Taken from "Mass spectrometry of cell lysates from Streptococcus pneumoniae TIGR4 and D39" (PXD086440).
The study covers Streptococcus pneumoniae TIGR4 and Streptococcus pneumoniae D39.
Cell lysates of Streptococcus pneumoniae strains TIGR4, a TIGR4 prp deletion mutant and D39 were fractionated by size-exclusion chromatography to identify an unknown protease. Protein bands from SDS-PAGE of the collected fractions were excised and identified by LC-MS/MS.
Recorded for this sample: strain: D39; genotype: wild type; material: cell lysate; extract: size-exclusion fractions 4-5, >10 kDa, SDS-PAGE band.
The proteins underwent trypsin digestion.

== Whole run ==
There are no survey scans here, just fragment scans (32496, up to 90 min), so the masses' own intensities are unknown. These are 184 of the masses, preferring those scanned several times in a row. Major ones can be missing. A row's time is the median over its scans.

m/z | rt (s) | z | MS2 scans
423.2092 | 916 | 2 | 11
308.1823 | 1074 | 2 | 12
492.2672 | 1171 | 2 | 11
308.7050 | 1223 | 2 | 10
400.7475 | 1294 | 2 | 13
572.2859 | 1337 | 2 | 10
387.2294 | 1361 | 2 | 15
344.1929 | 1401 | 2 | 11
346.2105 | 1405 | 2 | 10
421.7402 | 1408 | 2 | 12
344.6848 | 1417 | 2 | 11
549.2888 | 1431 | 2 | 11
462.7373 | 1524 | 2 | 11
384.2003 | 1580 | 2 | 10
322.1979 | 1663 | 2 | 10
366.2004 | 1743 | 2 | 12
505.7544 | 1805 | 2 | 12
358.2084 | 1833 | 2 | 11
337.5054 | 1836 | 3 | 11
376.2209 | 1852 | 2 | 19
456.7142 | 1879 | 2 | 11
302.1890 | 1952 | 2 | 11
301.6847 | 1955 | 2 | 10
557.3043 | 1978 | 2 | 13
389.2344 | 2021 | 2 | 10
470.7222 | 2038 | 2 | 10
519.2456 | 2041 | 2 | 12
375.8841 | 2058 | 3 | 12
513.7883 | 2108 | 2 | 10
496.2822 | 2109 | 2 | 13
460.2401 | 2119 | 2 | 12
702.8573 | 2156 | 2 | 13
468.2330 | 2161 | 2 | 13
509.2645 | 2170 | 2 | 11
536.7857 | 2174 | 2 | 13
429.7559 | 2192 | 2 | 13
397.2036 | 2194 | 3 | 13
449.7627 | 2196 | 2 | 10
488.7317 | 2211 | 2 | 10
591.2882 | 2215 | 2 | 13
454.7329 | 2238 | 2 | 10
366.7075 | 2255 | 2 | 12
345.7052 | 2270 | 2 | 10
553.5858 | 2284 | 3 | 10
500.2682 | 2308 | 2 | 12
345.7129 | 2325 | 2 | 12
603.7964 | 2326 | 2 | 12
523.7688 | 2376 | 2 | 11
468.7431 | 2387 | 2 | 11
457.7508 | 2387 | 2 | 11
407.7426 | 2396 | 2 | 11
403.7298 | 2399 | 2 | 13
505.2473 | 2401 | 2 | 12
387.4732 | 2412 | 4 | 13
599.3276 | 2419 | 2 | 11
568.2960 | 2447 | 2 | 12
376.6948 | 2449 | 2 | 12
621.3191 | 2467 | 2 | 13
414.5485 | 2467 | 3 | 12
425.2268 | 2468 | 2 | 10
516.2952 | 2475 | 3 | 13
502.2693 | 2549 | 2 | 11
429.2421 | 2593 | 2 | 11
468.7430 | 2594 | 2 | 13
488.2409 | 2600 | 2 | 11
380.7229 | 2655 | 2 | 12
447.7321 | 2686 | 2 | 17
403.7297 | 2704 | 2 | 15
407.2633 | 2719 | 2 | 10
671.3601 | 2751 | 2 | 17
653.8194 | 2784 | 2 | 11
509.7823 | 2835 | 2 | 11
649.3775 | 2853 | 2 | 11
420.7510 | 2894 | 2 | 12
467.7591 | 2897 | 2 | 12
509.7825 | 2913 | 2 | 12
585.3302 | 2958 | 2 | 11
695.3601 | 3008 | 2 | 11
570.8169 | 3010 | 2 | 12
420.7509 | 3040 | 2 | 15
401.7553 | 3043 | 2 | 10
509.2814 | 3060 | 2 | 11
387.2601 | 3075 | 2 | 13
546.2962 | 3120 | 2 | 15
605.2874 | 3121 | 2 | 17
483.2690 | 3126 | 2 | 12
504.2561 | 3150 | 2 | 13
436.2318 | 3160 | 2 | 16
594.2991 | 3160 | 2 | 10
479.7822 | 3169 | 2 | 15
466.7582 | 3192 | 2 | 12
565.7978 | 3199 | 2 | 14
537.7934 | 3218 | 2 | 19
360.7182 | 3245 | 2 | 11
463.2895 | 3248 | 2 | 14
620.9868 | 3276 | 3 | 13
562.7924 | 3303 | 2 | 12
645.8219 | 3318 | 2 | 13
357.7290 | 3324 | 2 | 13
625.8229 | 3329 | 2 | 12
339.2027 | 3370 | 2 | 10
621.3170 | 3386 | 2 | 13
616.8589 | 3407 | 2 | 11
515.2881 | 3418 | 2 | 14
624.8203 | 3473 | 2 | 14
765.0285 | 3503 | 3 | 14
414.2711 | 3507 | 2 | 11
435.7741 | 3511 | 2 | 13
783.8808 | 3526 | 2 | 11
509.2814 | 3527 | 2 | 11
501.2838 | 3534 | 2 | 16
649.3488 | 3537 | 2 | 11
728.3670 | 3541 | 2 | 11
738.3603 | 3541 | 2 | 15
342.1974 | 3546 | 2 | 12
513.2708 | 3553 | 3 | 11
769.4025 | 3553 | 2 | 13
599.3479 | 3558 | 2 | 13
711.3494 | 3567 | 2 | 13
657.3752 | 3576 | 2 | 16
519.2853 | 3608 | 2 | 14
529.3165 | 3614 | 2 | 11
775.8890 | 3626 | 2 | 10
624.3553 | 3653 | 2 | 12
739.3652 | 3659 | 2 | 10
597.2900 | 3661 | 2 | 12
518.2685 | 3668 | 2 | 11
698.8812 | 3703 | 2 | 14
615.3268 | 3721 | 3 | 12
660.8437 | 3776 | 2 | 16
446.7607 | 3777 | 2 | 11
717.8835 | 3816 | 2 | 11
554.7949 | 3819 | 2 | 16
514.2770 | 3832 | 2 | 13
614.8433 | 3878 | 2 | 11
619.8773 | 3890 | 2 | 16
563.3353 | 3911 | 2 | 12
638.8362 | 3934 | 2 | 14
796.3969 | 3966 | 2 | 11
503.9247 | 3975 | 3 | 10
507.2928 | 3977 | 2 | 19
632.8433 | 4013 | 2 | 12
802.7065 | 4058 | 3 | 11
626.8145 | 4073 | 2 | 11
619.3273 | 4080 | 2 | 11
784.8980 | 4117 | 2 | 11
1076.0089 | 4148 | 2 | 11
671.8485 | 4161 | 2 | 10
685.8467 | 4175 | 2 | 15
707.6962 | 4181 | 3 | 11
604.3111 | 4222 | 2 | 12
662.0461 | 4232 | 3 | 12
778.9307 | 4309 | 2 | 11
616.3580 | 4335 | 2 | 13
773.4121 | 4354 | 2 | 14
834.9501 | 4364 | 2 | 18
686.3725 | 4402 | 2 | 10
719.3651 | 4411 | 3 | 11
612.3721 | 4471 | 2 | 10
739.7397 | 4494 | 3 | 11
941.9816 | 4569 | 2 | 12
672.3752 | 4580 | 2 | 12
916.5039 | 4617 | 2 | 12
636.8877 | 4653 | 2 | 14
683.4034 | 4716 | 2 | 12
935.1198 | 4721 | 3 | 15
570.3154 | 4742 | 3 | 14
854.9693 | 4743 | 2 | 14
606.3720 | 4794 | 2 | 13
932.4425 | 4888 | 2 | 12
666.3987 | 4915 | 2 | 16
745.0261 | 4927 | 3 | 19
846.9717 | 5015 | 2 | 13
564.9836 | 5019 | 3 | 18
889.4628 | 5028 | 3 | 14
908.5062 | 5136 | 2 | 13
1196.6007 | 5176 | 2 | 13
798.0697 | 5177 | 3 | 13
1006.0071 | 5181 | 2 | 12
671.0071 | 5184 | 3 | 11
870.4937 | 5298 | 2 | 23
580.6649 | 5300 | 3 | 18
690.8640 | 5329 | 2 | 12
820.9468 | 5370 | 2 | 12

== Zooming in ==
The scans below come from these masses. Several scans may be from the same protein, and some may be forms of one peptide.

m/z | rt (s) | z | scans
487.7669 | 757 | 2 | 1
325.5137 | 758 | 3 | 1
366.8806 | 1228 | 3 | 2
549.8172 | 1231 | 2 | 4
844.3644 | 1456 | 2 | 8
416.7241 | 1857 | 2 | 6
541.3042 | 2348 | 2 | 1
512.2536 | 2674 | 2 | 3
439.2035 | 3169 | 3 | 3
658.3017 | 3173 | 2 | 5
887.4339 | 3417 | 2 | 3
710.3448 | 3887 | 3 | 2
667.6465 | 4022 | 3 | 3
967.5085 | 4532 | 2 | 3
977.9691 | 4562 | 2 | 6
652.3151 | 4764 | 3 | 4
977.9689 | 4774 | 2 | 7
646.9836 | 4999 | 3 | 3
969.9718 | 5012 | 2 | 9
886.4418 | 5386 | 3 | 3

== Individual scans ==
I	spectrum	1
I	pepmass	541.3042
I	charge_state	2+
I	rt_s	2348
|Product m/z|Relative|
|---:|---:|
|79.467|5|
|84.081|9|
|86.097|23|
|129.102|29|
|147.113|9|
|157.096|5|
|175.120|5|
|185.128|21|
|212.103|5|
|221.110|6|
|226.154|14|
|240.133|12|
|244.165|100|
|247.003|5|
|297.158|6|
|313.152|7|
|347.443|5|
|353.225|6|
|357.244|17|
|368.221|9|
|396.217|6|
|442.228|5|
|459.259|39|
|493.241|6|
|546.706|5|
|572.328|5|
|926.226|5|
Matched peaks: imm(K-NH3) (84.081), imm(L/I) (86.097), y1-H2O (129.102), y1 (147.113), b2 (240.133), b3 (297.158), internal PNT (313.152), b4 (396.217), y4-NH3 (442.228), y4 (459.259), b5-NH3 (493.241)
Candidate: [Gln->pyro-Glu]-QKGVNIPNTK
Confidence: confident
Source protein: Pyruvate kinase (pyk, A0A0H2ZQE0)

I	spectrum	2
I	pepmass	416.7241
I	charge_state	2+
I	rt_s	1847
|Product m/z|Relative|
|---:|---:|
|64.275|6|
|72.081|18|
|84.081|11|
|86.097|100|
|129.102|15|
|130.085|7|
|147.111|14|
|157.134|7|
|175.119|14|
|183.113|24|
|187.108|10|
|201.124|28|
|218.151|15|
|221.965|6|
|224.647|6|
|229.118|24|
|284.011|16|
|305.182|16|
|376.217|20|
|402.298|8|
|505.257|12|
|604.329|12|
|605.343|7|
Matched peaks: imm(V) (72.081), imm(K-NH3) (84.081), imm(L/I) (86.097), y1-H2O (129.102), y1-NH3 (130.085), y1 (147.111), a2 (201.124), y2 (218.151), b2 (229.118), y3 (305.182), y4 (376.217), y5 (505.257), y6 (604.329)
Candidate: LDVEASAK
Confidence: confident
Source protein: Pyruvate kinase (pyk, A0A0H2ZQE0)

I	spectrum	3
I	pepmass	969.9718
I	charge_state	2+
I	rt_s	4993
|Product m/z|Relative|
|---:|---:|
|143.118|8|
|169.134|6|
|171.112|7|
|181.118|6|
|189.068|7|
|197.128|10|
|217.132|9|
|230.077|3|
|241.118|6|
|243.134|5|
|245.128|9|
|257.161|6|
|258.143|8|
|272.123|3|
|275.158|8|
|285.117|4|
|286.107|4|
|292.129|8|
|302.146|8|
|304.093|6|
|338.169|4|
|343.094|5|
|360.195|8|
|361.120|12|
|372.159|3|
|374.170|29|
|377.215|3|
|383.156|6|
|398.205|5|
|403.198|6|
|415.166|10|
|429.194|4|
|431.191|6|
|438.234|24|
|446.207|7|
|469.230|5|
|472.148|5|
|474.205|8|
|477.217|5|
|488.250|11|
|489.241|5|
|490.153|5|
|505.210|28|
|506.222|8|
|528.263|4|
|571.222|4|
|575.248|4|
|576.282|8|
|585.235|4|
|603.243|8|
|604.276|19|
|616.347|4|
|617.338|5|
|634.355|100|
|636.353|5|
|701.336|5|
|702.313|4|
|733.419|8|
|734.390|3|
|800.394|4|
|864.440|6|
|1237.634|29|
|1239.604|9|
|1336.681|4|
Matched peaks: y2-H2O (257.161), y2-NH3 (258.143), b3 (304.093), b4 (361.120), internal PFE (374.170), y3 (438.234), a5 (446.207), b5 (474.205), y8-H2O(2+) (488.250), internal PFEM (505.210), a6 (575.248), b6-H2O (585.235), b6 (603.243), internal PFEMV (604.276), y5-NH3 (617.338), y5 (634.355), internal PFEMVP (701.336), b7 (702.313), y6 (733.419), y10 (1237.634), y11 (1336.681)
Candidate: GDMGIEVPFEMVPVYQK
Confidence: confident
Source protein: Pyruvate kinase (pyk, A0A0H2ZQE0)

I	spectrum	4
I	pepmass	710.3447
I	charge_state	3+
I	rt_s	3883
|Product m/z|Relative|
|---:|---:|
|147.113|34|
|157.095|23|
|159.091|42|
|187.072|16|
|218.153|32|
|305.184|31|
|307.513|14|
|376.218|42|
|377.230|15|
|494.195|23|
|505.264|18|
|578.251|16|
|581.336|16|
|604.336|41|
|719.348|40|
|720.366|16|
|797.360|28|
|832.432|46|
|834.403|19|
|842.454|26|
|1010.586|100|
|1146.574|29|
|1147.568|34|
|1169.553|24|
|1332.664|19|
Relative to scan 2, the neutral mass is about 1296.58 Da heavier. Shared peaks include that scan's y1, y2, y3, y4, y5 and y6.
Matched peaks: y1 (147.113), imm(W) (159.091), internal GE (187.072), y2 (218.153), y3 (305.184), y4 (376.218), y5 (505.264), y6 (604.336), y7 (719.348), b7 (797.360), y8 (832.432), y15(2+) (834.403), y12 (1332.664)
Candidate: KFGEDGYWGEKLDVEASAK
Confidence: confident
Source protein: Pyruvate kinase (pyk, A0A0H2ZQE0)

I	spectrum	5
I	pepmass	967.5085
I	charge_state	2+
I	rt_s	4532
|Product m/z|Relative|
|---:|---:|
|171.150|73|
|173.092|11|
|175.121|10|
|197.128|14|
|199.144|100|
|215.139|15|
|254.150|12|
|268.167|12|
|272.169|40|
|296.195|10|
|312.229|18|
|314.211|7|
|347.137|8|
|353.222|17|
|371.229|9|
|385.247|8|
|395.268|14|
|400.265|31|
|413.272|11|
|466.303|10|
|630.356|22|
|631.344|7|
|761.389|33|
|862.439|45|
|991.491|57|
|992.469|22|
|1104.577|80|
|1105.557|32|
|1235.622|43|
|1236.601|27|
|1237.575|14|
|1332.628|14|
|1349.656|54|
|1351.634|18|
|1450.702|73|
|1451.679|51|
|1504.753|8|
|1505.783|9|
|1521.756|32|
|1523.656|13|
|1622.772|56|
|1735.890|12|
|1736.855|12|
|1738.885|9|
Matched peaks: a2 (171.150), internal TA (173.092), y1 (175.121), internal IT-H2O (197.128), b2 (199.144), internal IT (215.139), y2 (272.169), b3 (312.229), internal TNM (347.137), internal VITA (385.247), b4-H2O (395.268), y3 (400.265), b4 (413.272), b5-H2O (466.303), y5 (630.356), y6 (761.389), y7 (862.439), y8 (991.491), y9 (1104.577), y10 (1235.622), y11-NH3 (1332.628), y11 (1349.656), y12 (1450.702), y13 (1521.756), y14 (1622.772), y15 (1735.890)
Candidate: VVITATNMLETMTEKPR
Confidence: confident
Source protein: Pyruvate kinase (pyk, A0A0H2ZQE0)

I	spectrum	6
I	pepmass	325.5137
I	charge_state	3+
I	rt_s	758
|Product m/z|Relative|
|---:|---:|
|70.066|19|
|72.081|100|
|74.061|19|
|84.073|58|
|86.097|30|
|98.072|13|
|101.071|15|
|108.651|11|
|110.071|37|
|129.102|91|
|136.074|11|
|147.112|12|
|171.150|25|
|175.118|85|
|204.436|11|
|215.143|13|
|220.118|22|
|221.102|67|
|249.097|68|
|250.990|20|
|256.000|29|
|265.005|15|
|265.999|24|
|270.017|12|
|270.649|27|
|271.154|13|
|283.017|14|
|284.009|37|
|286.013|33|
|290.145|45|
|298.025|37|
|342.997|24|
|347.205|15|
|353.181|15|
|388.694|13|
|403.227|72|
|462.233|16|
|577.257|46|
Matched peaks: imm(V) (72.081), imm(T) (74.061), a2 (171.150), y1 (175.118), y3 (347.205), y6(2+) (353.181), y7(2+) (388.694), y4 (462.233), y5 (577.257)
Candidate: VVAKDDATR
Confidence: confident
Source protein: Pyruvate kinase (pyk, A0A0H2ZQE0)

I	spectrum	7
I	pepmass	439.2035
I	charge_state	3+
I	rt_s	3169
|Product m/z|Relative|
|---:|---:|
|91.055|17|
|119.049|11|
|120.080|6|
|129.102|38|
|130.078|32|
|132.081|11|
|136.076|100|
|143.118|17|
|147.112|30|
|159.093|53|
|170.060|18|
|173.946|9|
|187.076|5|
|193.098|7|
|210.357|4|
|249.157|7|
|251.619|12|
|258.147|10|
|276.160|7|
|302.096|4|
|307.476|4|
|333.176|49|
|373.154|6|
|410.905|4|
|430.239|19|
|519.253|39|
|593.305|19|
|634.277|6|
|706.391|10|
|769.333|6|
Matched peaks: imm(F) (120.080), y1-H2O (129.102), b2-NH3(2+) (130.078), imm(Y) (136.076), y1 (147.112), imm(W) (159.093), y4-NH3(2+) (251.619), y2-H2O (258.147), y2 (276.160), internal GED (302.096), y3 (333.176), y4 (519.253), b6 (634.277)
Candidate: KFGEDGYWGEK
Confidence: confident
Source protein: Pyruvate kinase (pyk, A0A0H2ZQE0)

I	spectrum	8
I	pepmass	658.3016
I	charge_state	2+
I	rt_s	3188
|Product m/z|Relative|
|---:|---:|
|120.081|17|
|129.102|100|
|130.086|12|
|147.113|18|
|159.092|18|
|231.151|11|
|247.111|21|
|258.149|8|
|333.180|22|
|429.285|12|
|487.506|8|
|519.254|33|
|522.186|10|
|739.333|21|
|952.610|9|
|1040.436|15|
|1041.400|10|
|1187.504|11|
Same neutral mass as scan 7, in a different charge state and at about the same time. Recurring here: that scan's y1, y3 and y4.
Matched peaks: imm(F) (120.081), y1-H2O (129.102), y1-NH3 (130.086), y1 (147.113), imm(W) (159.092), y2-H2O (258.149), y3 (333.180), y4 (519.254), y6 (739.333), b9 (1040.436), y10 (1187.504)
Candidate: KFGEDGYWGEK
Confidence: confident
Source protein: Pyruvate kinase (pyk, A0A0H2ZQE0)

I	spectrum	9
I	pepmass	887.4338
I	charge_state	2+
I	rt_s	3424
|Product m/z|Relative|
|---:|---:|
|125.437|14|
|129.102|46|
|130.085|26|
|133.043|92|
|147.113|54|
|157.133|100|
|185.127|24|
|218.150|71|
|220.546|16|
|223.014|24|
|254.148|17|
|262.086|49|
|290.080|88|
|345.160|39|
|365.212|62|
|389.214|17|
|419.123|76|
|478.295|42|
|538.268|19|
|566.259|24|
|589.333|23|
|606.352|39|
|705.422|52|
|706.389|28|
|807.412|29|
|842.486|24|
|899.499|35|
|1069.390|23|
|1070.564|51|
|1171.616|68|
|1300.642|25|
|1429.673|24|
Matched peaks: y1-H2O (129.102), y1-NH3 (130.085), imm(C(cam)) (133.043), y1 (147.113), a2 (157.133), b2 (185.127), y2 (218.150), internal C[Carbamidomethyl]E (290.080), b3 (345.160), y3 (365.212), internal QLF (389.214), y4 (478.295), y5-NH3 (589.333), y5 (606.352), y6 (705.422), y7 (842.486), y8 (899.499), y10 (1070.564), y11 (1171.616), y12 (1300.642), y13 (1429.673)
Candidate: AIC[Carbamidomethyl]EETGNGHVQLFAK
Confidence: confident
Source protein: Pyruvate kinase (pyk, A0A0H2ZQE0)

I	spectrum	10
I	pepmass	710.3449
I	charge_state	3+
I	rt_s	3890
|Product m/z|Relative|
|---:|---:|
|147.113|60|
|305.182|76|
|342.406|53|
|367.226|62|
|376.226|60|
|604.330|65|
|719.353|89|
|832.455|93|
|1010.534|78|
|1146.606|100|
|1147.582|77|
Same precursor as scan 4 and at about the same time. Recurring here: that scan's y1, y3, y4, y6 and y7.
Matched peaks: y1 (147.113), y3 (305.182), y4 (376.226), y6 (604.330), y7 (719.353), y8 (832.455), y11 (1146.606)
Candidate: KFGEDGYWGEKLDVEASAK
Confidence: probable
Source protein: Pyruvate kinase (pyk, A0A0H2ZQE0)

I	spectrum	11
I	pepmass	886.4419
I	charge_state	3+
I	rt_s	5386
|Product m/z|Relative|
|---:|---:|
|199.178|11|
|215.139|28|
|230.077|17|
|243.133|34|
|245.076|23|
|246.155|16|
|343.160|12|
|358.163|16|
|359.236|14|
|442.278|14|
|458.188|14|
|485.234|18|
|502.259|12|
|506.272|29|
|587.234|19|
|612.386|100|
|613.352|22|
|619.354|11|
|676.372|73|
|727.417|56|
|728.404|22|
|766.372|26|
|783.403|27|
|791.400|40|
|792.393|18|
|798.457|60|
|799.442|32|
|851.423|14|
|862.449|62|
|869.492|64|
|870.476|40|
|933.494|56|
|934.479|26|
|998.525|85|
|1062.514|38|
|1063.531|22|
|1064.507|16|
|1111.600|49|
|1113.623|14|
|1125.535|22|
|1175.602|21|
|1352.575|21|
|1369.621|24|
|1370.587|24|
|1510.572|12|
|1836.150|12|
Matched peaks: a2 (215.139), internal DN (230.077), b2 (243.133), internal DE (245.076), y2 (246.155), internal IDN (343.160), y3 (359.236), internal DNLD (458.188), b4 (485.234), y4 (506.272), y5 (619.354), y6 (676.372), b7-NH3 (766.372), b7 (783.403), y7 (791.400), y8 (862.449), y9 (933.494), y10-CH4SO (998.525), y10 (1062.514), y11-CH4SO (1111.600), b10 (1125.535), y11 (1175.602), b12-NH3 (1352.575), b12 (1369.621)
Candidate: IENQQGIDNLDEIIEAADGIM[Oxidation]IAR
Confidence: confident
Source protein: Pyruvate kinase (pyk, A0A0H2ZQE0)

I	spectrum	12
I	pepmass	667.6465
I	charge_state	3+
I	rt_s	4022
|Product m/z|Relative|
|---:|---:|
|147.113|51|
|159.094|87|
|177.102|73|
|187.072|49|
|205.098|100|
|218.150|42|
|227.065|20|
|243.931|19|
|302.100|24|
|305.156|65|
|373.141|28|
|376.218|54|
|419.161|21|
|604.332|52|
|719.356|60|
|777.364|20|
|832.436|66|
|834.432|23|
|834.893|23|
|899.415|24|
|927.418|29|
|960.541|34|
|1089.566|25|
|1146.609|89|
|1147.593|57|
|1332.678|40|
Compared with scan 4, this peptide measures about 128.09 Da lighter. Recurring here: scan 4's y1, y2, y4, y6, y7, y8 and y12.
Matched peaks: y1 (147.113), imm(W) (159.094), a2 (177.102), internal GE (187.072), b2 (205.098), y2 (218.150), internal GED (302.100), y4 (376.218), y6 (604.332), y7 (719.356), y8 (832.436), y17(2+) (927.418), y9 (960.541), y10 (1089.566), y11 (1146.609), y12 (1332.678)
Candidate: FGEDGYWGEKLDVEASAK
Confidence: confident
Source protein: Pyruvate kinase (pyk, A0A0H2ZQE0)

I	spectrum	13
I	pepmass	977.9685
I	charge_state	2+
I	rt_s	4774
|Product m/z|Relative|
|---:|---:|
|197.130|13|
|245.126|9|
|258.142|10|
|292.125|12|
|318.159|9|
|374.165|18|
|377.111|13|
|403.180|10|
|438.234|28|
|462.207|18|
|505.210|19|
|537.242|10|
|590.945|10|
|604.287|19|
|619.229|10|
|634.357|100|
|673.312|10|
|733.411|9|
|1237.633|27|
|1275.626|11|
Relative to scan 3, this peptide measures about 15.99 Da heavier. Shared peaks include scan 3's y3, y5, y6 and y10. Moved by the same mass: that scan's b4 to 377.111, b6 to 619.229.
Matched peaks: internal PF (245.126), y2-NH3 (258.142), b4 (377.111), y3 (438.234), internal PFEM (505.210), b6 (619.229), y5 (634.357), y6 (733.411), y10 (1237.633)
Candidate: GDM[Oxidation]GIEVPFEMVPVYQK
Confidence: probable
Source protein: Pyruvate kinase (pyk, A0A0H2ZQE0)

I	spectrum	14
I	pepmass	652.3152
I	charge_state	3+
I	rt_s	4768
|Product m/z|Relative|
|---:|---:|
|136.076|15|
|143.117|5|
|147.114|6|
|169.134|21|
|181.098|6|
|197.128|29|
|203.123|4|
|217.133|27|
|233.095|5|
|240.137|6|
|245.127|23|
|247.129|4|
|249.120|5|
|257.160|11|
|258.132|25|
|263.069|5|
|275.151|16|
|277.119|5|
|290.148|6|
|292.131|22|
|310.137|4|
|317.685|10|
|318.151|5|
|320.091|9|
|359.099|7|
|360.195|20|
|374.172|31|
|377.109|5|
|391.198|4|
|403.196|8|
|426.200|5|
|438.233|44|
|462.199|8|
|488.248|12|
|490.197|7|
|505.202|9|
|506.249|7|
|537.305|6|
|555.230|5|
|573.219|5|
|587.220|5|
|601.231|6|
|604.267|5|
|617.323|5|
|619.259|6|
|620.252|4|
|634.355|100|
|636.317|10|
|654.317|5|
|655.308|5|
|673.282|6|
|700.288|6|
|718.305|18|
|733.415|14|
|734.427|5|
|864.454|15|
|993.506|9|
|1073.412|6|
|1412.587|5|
Same neutral mass as scan 13, in a different charge state and at about the same time. Shared peaks include that scan's b4, y3, y5 and y6.
Matched peaks: imm(Y) (136.076), y1 (147.114), internal VP-CO (169.134), internal VP (197.128), internal PF-CO (217.133), internal PF (245.127), y2-H2O (257.160), internal DM[Oxidation] (263.069), internal FE (277.119), internal YQ (292.131), y5(2+) (317.685), b3 (320.091), b4-H2O (359.099), internal PFE (374.172), b4 (377.109), internal VYQ (391.198), b5-CH4SO (426.200), y3 (438.233), a5 (462.199), y8-H2O(2+) (488.248), b5 (490.197), y4 (537.305), b6-H2O (601.231), y5-NH3 (617.323), y5 (634.355), b7-H2O (700.288), b7 (718.305), y6 (733.415), y7 (864.454), y8 (993.506)
Candidate: GDM[Oxidation]GIEVPFEMVPVYQK
Confidence: confident
Source protein: Pyruvate kinase (pyk, A0A0H2ZQE0)

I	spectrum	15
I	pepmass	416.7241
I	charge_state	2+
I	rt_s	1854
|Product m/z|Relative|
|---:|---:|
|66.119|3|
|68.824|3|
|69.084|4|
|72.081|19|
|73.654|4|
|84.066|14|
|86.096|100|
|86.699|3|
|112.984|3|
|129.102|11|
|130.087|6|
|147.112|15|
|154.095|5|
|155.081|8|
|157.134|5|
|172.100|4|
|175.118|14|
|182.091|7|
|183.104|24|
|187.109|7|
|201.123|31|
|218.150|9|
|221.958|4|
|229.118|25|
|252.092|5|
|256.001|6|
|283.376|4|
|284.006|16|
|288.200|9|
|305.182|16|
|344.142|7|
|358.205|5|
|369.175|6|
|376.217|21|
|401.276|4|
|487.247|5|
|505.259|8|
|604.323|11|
The same precursor as scan 2 and at about the same time. Shared peaks include that scan's b2, y1, y2, y3, y4, y5 and y6.
Matched peaks: imm(V) (72.081), imm(L/I) (86.096), y1-H2O (129.102), y1-NH3 (130.087), y1 (147.112), a2 (201.123), y2 (218.150), b2 (229.118), y3 (305.182), internal DVE (344.142), y4-H2O (358.205), y4 (376.217), y5-H2O (487.247), y5 (505.259), y6 (604.323)
Candidate: LDVEASAK
Confidence: confident
Source protein: Pyruvate kinase (pyk, A0A0H2ZQE0)

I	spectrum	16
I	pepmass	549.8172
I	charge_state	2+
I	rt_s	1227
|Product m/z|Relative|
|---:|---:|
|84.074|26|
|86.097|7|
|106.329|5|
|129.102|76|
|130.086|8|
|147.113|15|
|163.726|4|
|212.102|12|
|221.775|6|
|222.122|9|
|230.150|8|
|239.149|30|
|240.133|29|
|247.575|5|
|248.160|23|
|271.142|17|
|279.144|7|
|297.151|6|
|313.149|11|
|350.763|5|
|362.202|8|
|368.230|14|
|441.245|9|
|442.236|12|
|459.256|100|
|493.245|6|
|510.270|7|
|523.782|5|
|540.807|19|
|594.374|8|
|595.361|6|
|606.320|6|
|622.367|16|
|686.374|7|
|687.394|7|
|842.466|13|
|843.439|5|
Matched peaks: imm(L/I) (86.097), y1-H2O (129.102), y1-NH3 (130.086), y1 (147.113), internal PN (212.102), y2-H2O (230.150), b2-H2O (239.149), b2-NH3 (240.133), y2 (248.160), internal GVN (271.142), b3-NH3 (297.151), internal PNT (313.149), y3 (362.202), y4-H2O (441.245), y4-NH3 (442.236), y4 (459.256), b5-NH3 (510.270), precursor-H2O(2+) (540.807), b6-H2O (622.367), y6 (686.374), y8 (842.466)
Candidate: QKGVNIPNTK
Confidence: confident
Source protein: Pyruvate kinase (pyk, A0A0H2ZQE0)

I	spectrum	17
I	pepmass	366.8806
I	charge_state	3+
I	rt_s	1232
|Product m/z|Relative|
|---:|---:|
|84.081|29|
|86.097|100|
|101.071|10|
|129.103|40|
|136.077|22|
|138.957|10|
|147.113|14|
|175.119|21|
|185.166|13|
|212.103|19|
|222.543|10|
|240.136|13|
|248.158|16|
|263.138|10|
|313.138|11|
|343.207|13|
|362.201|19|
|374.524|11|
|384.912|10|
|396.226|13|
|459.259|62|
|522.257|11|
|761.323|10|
The same neutral mass as scan 16, in a different charge state and at about the same time. Recurring here: that scan's y1, y2, y3 and y4.
Matched peaks: imm(K-NH3) (84.081), imm(L/I) (86.097), a1 (101.071), y1-H2O (129.103), y1 (147.113), internal PN (212.103), b2-NH3 (240.136), y2 (248.158), y3 (362.201), b4-NH3 (396.226), y4 (459.259)
Candidate: QKGVNIPNTK
Confidence: probable
Source protein: Pyruvate kinase (pyk, A0A0H2ZQE0)

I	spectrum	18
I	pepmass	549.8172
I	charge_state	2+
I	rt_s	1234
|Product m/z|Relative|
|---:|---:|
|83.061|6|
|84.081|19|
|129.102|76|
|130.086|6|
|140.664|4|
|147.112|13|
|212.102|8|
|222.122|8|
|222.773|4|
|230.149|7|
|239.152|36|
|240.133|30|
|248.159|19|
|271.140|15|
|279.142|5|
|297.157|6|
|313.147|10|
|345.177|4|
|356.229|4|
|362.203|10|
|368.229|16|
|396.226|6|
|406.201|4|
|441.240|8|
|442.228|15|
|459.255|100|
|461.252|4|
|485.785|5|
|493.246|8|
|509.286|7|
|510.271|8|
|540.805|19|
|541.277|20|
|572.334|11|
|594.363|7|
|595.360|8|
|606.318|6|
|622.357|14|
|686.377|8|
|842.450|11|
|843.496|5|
Same precursor as scan 16 and at about the same time. Shared peaks include scan 16's y1, y2, y3, y4 and y6.
Matched peaks: imm(K-NH3) (84.081), y1-H2O (129.102), y1-NH3 (130.086), y1 (147.112), internal PN (212.102), y2-H2O (230.149), b2-H2O (239.152), b2-NH3 (240.133), y2 (248.159), internal GVN (271.140), b3-NH3 (297.157), internal PNT (313.147), y3-NH3 (345.177), y3 (362.203), b4-NH3 (396.226), y4-H2O (441.240), y4-NH3 (442.228), y4 (459.255), y9(2+) (485.785), b5-H2O (509.286), b5-NH3 (510.271), precursor-H2O(2+) (540.805), y5 (572.334), b6-H2O (622.357), y6 (686.377)
Candidate: QKGVNIPNTK
Confidence: confident
Source protein: Pyruvate kinase (pyk, A0A0H2ZQE0)

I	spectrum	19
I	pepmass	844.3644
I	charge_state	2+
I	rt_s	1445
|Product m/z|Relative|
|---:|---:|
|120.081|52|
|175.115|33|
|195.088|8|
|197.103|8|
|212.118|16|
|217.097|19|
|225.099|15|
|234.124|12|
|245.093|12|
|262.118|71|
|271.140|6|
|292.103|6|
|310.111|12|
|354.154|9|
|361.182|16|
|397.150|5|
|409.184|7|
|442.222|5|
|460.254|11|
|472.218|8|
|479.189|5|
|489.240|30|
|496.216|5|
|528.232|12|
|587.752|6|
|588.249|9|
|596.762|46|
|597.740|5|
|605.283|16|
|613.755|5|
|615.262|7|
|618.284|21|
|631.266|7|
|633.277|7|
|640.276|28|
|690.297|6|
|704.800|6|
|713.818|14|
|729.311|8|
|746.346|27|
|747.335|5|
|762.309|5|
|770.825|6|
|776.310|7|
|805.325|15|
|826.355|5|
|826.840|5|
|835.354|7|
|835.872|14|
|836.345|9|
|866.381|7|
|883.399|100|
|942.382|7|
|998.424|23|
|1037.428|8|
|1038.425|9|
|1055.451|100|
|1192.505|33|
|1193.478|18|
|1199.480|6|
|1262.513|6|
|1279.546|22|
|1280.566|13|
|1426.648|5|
Matched peaks: imm(F) (120.081), internal HG (195.088), internal SH-CO (197.103), internal SH (225.099), a2 (234.124), b2-NH3 (245.093), b2 (262.118), y3 (361.182), b3 (409.184), y4-NH3 (472.218), b4-NH3 (479.189), y4 (489.240), b4 (496.216), y9(2+) (528.232), y10-H2O(2+) (587.752), y10-NH3(2+) (588.249), y10(2+) (596.762), a5 (605.283), b5-H2O (615.262), y5 (618.284), y11-H2O(2+) (631.266), b5 (633.277), y11(2+) (640.276), b6 (690.297), y12-H2O(2+) (704.800), y12(2+) (713.818), y6-NH3 (729.311), y6 (746.346), y13-NH3(2+) (762.309), y13(2+) (770.825), b7 (805.325), precursor-H2O(2+) (835.354), y7-NH3 (866.381), y7 (883.399), b8 (942.382), y8 (998.424), y9-H2O (1037.428), y9-NH3 (1038.425), y9 (1055.451), y10 (1192.505), b10 (1199.480), y11-NH3 (1262.513), y11 (1279.546)
Candidate: FNFSHGDHQEQGER
Confidence: confident
Source protein: Pyruvate kinase (pyk, A0A0H2ZQE0)

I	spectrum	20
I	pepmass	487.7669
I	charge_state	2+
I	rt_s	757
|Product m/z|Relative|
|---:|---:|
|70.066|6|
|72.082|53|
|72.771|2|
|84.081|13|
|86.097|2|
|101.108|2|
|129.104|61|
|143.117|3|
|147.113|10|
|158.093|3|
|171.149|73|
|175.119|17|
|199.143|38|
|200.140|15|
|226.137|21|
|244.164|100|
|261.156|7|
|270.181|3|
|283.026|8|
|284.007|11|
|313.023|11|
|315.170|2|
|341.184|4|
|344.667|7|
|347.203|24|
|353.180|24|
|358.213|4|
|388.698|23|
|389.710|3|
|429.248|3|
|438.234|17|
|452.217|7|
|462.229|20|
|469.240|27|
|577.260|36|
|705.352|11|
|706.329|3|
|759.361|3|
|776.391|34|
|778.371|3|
Same neutral mass as scan 6, at another charge and at about the same time. The peaks in common include that scan's y1, y3, y4, y5, y6(2+) and y7(2+).
Matched peaks: imm(V) (72.082), imm(K-NH3) (84.081), imm(K) (101.108), y1-NH3 (158.093), a2 (171.149), y1 (175.119), b2 (199.143), internal AK (200.140), b3 (270.181), b7-H2O(2+) (341.184), y6-NH3(2+) (344.667), y3 (347.203), y6(2+) (353.180), y7(2+) (388.698), y8(2+) (438.234), y4 (462.229), y5 (577.260), y6 (705.352), y7-NH3 (759.361), y7 (776.391)
Candidate: VVAKDDATR
Confidence: confident
Source protein: Pyruvate kinase (pyk, A0A0H2ZQE0)

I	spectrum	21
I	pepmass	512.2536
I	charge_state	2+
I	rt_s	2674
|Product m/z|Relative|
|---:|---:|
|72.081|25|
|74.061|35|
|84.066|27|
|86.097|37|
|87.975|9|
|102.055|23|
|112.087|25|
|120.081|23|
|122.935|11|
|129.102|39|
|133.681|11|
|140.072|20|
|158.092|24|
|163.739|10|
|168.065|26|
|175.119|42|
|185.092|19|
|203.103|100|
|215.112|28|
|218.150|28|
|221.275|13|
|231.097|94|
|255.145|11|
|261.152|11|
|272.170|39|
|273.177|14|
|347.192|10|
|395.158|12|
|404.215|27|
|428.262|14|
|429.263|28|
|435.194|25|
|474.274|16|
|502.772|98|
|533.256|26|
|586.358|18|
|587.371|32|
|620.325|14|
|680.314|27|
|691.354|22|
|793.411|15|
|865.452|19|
Matched peaks: a1 (74.061), imm(L/I) (86.097), imm(E) (102.055), imm(F) (120.081), y1-H2O (129.102), a2 (203.103), y2 (218.150), b2 (231.097), y3 (347.192), y4 (404.215), y5 (533.256), y7 (793.411)
Candidate: TELFEGEAK
Confidence: confident
Source protein: Pyruvate kinase (pyk, A0A0H2ZQE0)

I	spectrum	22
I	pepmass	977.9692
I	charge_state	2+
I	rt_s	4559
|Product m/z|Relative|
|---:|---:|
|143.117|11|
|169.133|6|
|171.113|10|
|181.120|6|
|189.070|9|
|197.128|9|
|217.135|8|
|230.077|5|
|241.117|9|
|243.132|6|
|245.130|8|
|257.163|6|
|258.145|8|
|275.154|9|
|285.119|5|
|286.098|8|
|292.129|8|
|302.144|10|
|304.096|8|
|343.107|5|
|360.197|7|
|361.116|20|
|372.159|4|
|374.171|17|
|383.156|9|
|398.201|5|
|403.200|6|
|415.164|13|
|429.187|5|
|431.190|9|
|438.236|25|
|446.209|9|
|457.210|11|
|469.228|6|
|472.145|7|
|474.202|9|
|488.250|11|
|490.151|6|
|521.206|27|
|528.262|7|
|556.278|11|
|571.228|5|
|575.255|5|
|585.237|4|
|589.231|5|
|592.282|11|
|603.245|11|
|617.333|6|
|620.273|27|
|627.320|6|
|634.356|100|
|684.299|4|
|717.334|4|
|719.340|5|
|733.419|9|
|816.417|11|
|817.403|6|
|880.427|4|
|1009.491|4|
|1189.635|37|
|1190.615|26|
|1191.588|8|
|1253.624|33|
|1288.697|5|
The same neutral mass as scan 14, at another charge, but 3 min earlier. A modification may sit on another residue here, which would move the fragments between the two sites. Recurring here: scan 14's y3, y5 and y6.
Matched peaks: y2-H2O (257.163), y2-NH3 (258.145), b3 (304.096), b4-H2O (343.107), b4 (361.116), internal PFE (374.171), y3 (438.236), a5 (446.209), b5 (474.202), internal PVYQ (488.250), internal PFEM[Oxidation] (521.206), b6-H2O (585.237), b6 (603.245), y5-NH3 (617.333), internal PFEM[Oxidation]V (620.273), y10(2+) (627.320), y5 (634.356), b7-H2O (684.299), y6 (733.419), y10 (1253.624), y11-CH4SO (1288.697)
Candidate: GDMGIEVPFEM[Oxidation]VPVYQK
Confidence: confident
Source protein: Pyruvate kinase (pyk, A0A0H2ZQE0)

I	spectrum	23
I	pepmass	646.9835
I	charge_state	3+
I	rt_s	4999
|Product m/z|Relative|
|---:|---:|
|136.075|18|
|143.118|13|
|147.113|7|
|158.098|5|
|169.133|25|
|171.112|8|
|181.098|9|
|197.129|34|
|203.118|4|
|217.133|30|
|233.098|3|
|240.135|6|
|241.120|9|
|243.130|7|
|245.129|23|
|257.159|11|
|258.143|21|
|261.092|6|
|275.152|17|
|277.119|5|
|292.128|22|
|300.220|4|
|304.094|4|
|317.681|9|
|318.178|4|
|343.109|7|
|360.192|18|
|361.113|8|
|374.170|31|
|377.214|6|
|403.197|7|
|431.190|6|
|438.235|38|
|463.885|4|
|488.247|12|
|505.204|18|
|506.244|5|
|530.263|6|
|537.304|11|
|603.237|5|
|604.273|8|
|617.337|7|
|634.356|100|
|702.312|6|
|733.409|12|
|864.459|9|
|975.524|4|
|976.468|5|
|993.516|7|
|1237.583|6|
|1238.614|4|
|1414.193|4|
The same neutral mass as scan 3, at another charge and at about the same time. The peaks in common include scan 3's b3, b4, b6, b7, y3 and y5.
Matched peaks: imm(Y) (136.075), internal GI-CO (143.118), y1 (147.113), internal VP-CO (169.133), internal GI (171.112), internal VP (197.129), internal PF-CO (217.133), internal PF (245.129), y2-H2O (257.159), y2-NH3 (258.143), internal EM (261.092), internal FE (277.119), internal YQ (292.128), b3 (304.094), y5(2+) (317.681), b4-H2O (343.109), internal PVY (360.192), b4 (361.113), internal PFE (374.170), y3 (438.235), y8-H2O(2+) (488.247), y4 (537.304), b6 (603.237), y5-NH3 (617.337), y5 (634.356), b7 (702.312), y7 (864.459), y8-NH3 (976.468), y8 (993.516)
Candidate: GDMGIEVPFEMVPVYQK
Confidence: confident
Source protein: Pyruvate kinase (pyk, A0A0H2ZQE0)

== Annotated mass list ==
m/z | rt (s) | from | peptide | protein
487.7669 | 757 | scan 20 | VVAKDDATR | pyk
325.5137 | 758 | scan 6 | VVAKDDATR | pyk
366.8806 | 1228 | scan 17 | QKGVNIPNTK | pyk
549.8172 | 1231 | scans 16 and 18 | QKGVNIPNTK | pyk
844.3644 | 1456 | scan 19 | FNFSHGDHQEQGER | pyk
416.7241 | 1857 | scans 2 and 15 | LDVEASAK | pyk
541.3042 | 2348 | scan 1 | [Gln->pyro-Glu]-QKGVNIPNTK | pyk
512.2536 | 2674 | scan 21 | TELFEGEAK | pyk
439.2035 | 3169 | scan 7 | KFGEDGYWGEK | pyk
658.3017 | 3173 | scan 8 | KFGEDGYWGEK | pyk
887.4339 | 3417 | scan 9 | AIC[Carbamidomethyl]EETGNGHVQLFAK | pyk
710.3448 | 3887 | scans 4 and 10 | KFGEDGYWGEKLDVEASAK | pyk
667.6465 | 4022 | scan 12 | FGEDGYWGEKLDVEASAK | pyk
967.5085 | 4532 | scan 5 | VVITATNMLETMTEKPR | pyk
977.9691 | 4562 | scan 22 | GDMGIEVPFEM[Oxidation]VPVYQK | pyk
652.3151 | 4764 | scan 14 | GDM[Oxidation]GIEVPFEMVPVYQK | pyk
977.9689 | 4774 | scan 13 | GDM[Oxidation]GIEVPFEMVPVYQK | pyk
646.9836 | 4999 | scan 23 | GDMGIEVPFEMVPVYQK | pyk
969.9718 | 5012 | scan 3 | GDMGIEVPFEMVPVYQK | pyk
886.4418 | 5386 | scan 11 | IENQQGIDNLDEIIEAADGIM[Oxidation]IAR | pyk

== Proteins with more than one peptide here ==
- Scans 1, 2, 3, 4, 5, 6, 7, 8, 9, 10, 11, 12, 13, 14, 15, 16, 17, 18, 19, 20, 21, 22 and 23: 12 peptides of Pyruvate kinase (pyk, A0A0H2ZQE0). These scans cover residues 22-40, 55-68, 96-104, 160-168, 183-192, 233-289 and 301-317 of its 501 residues.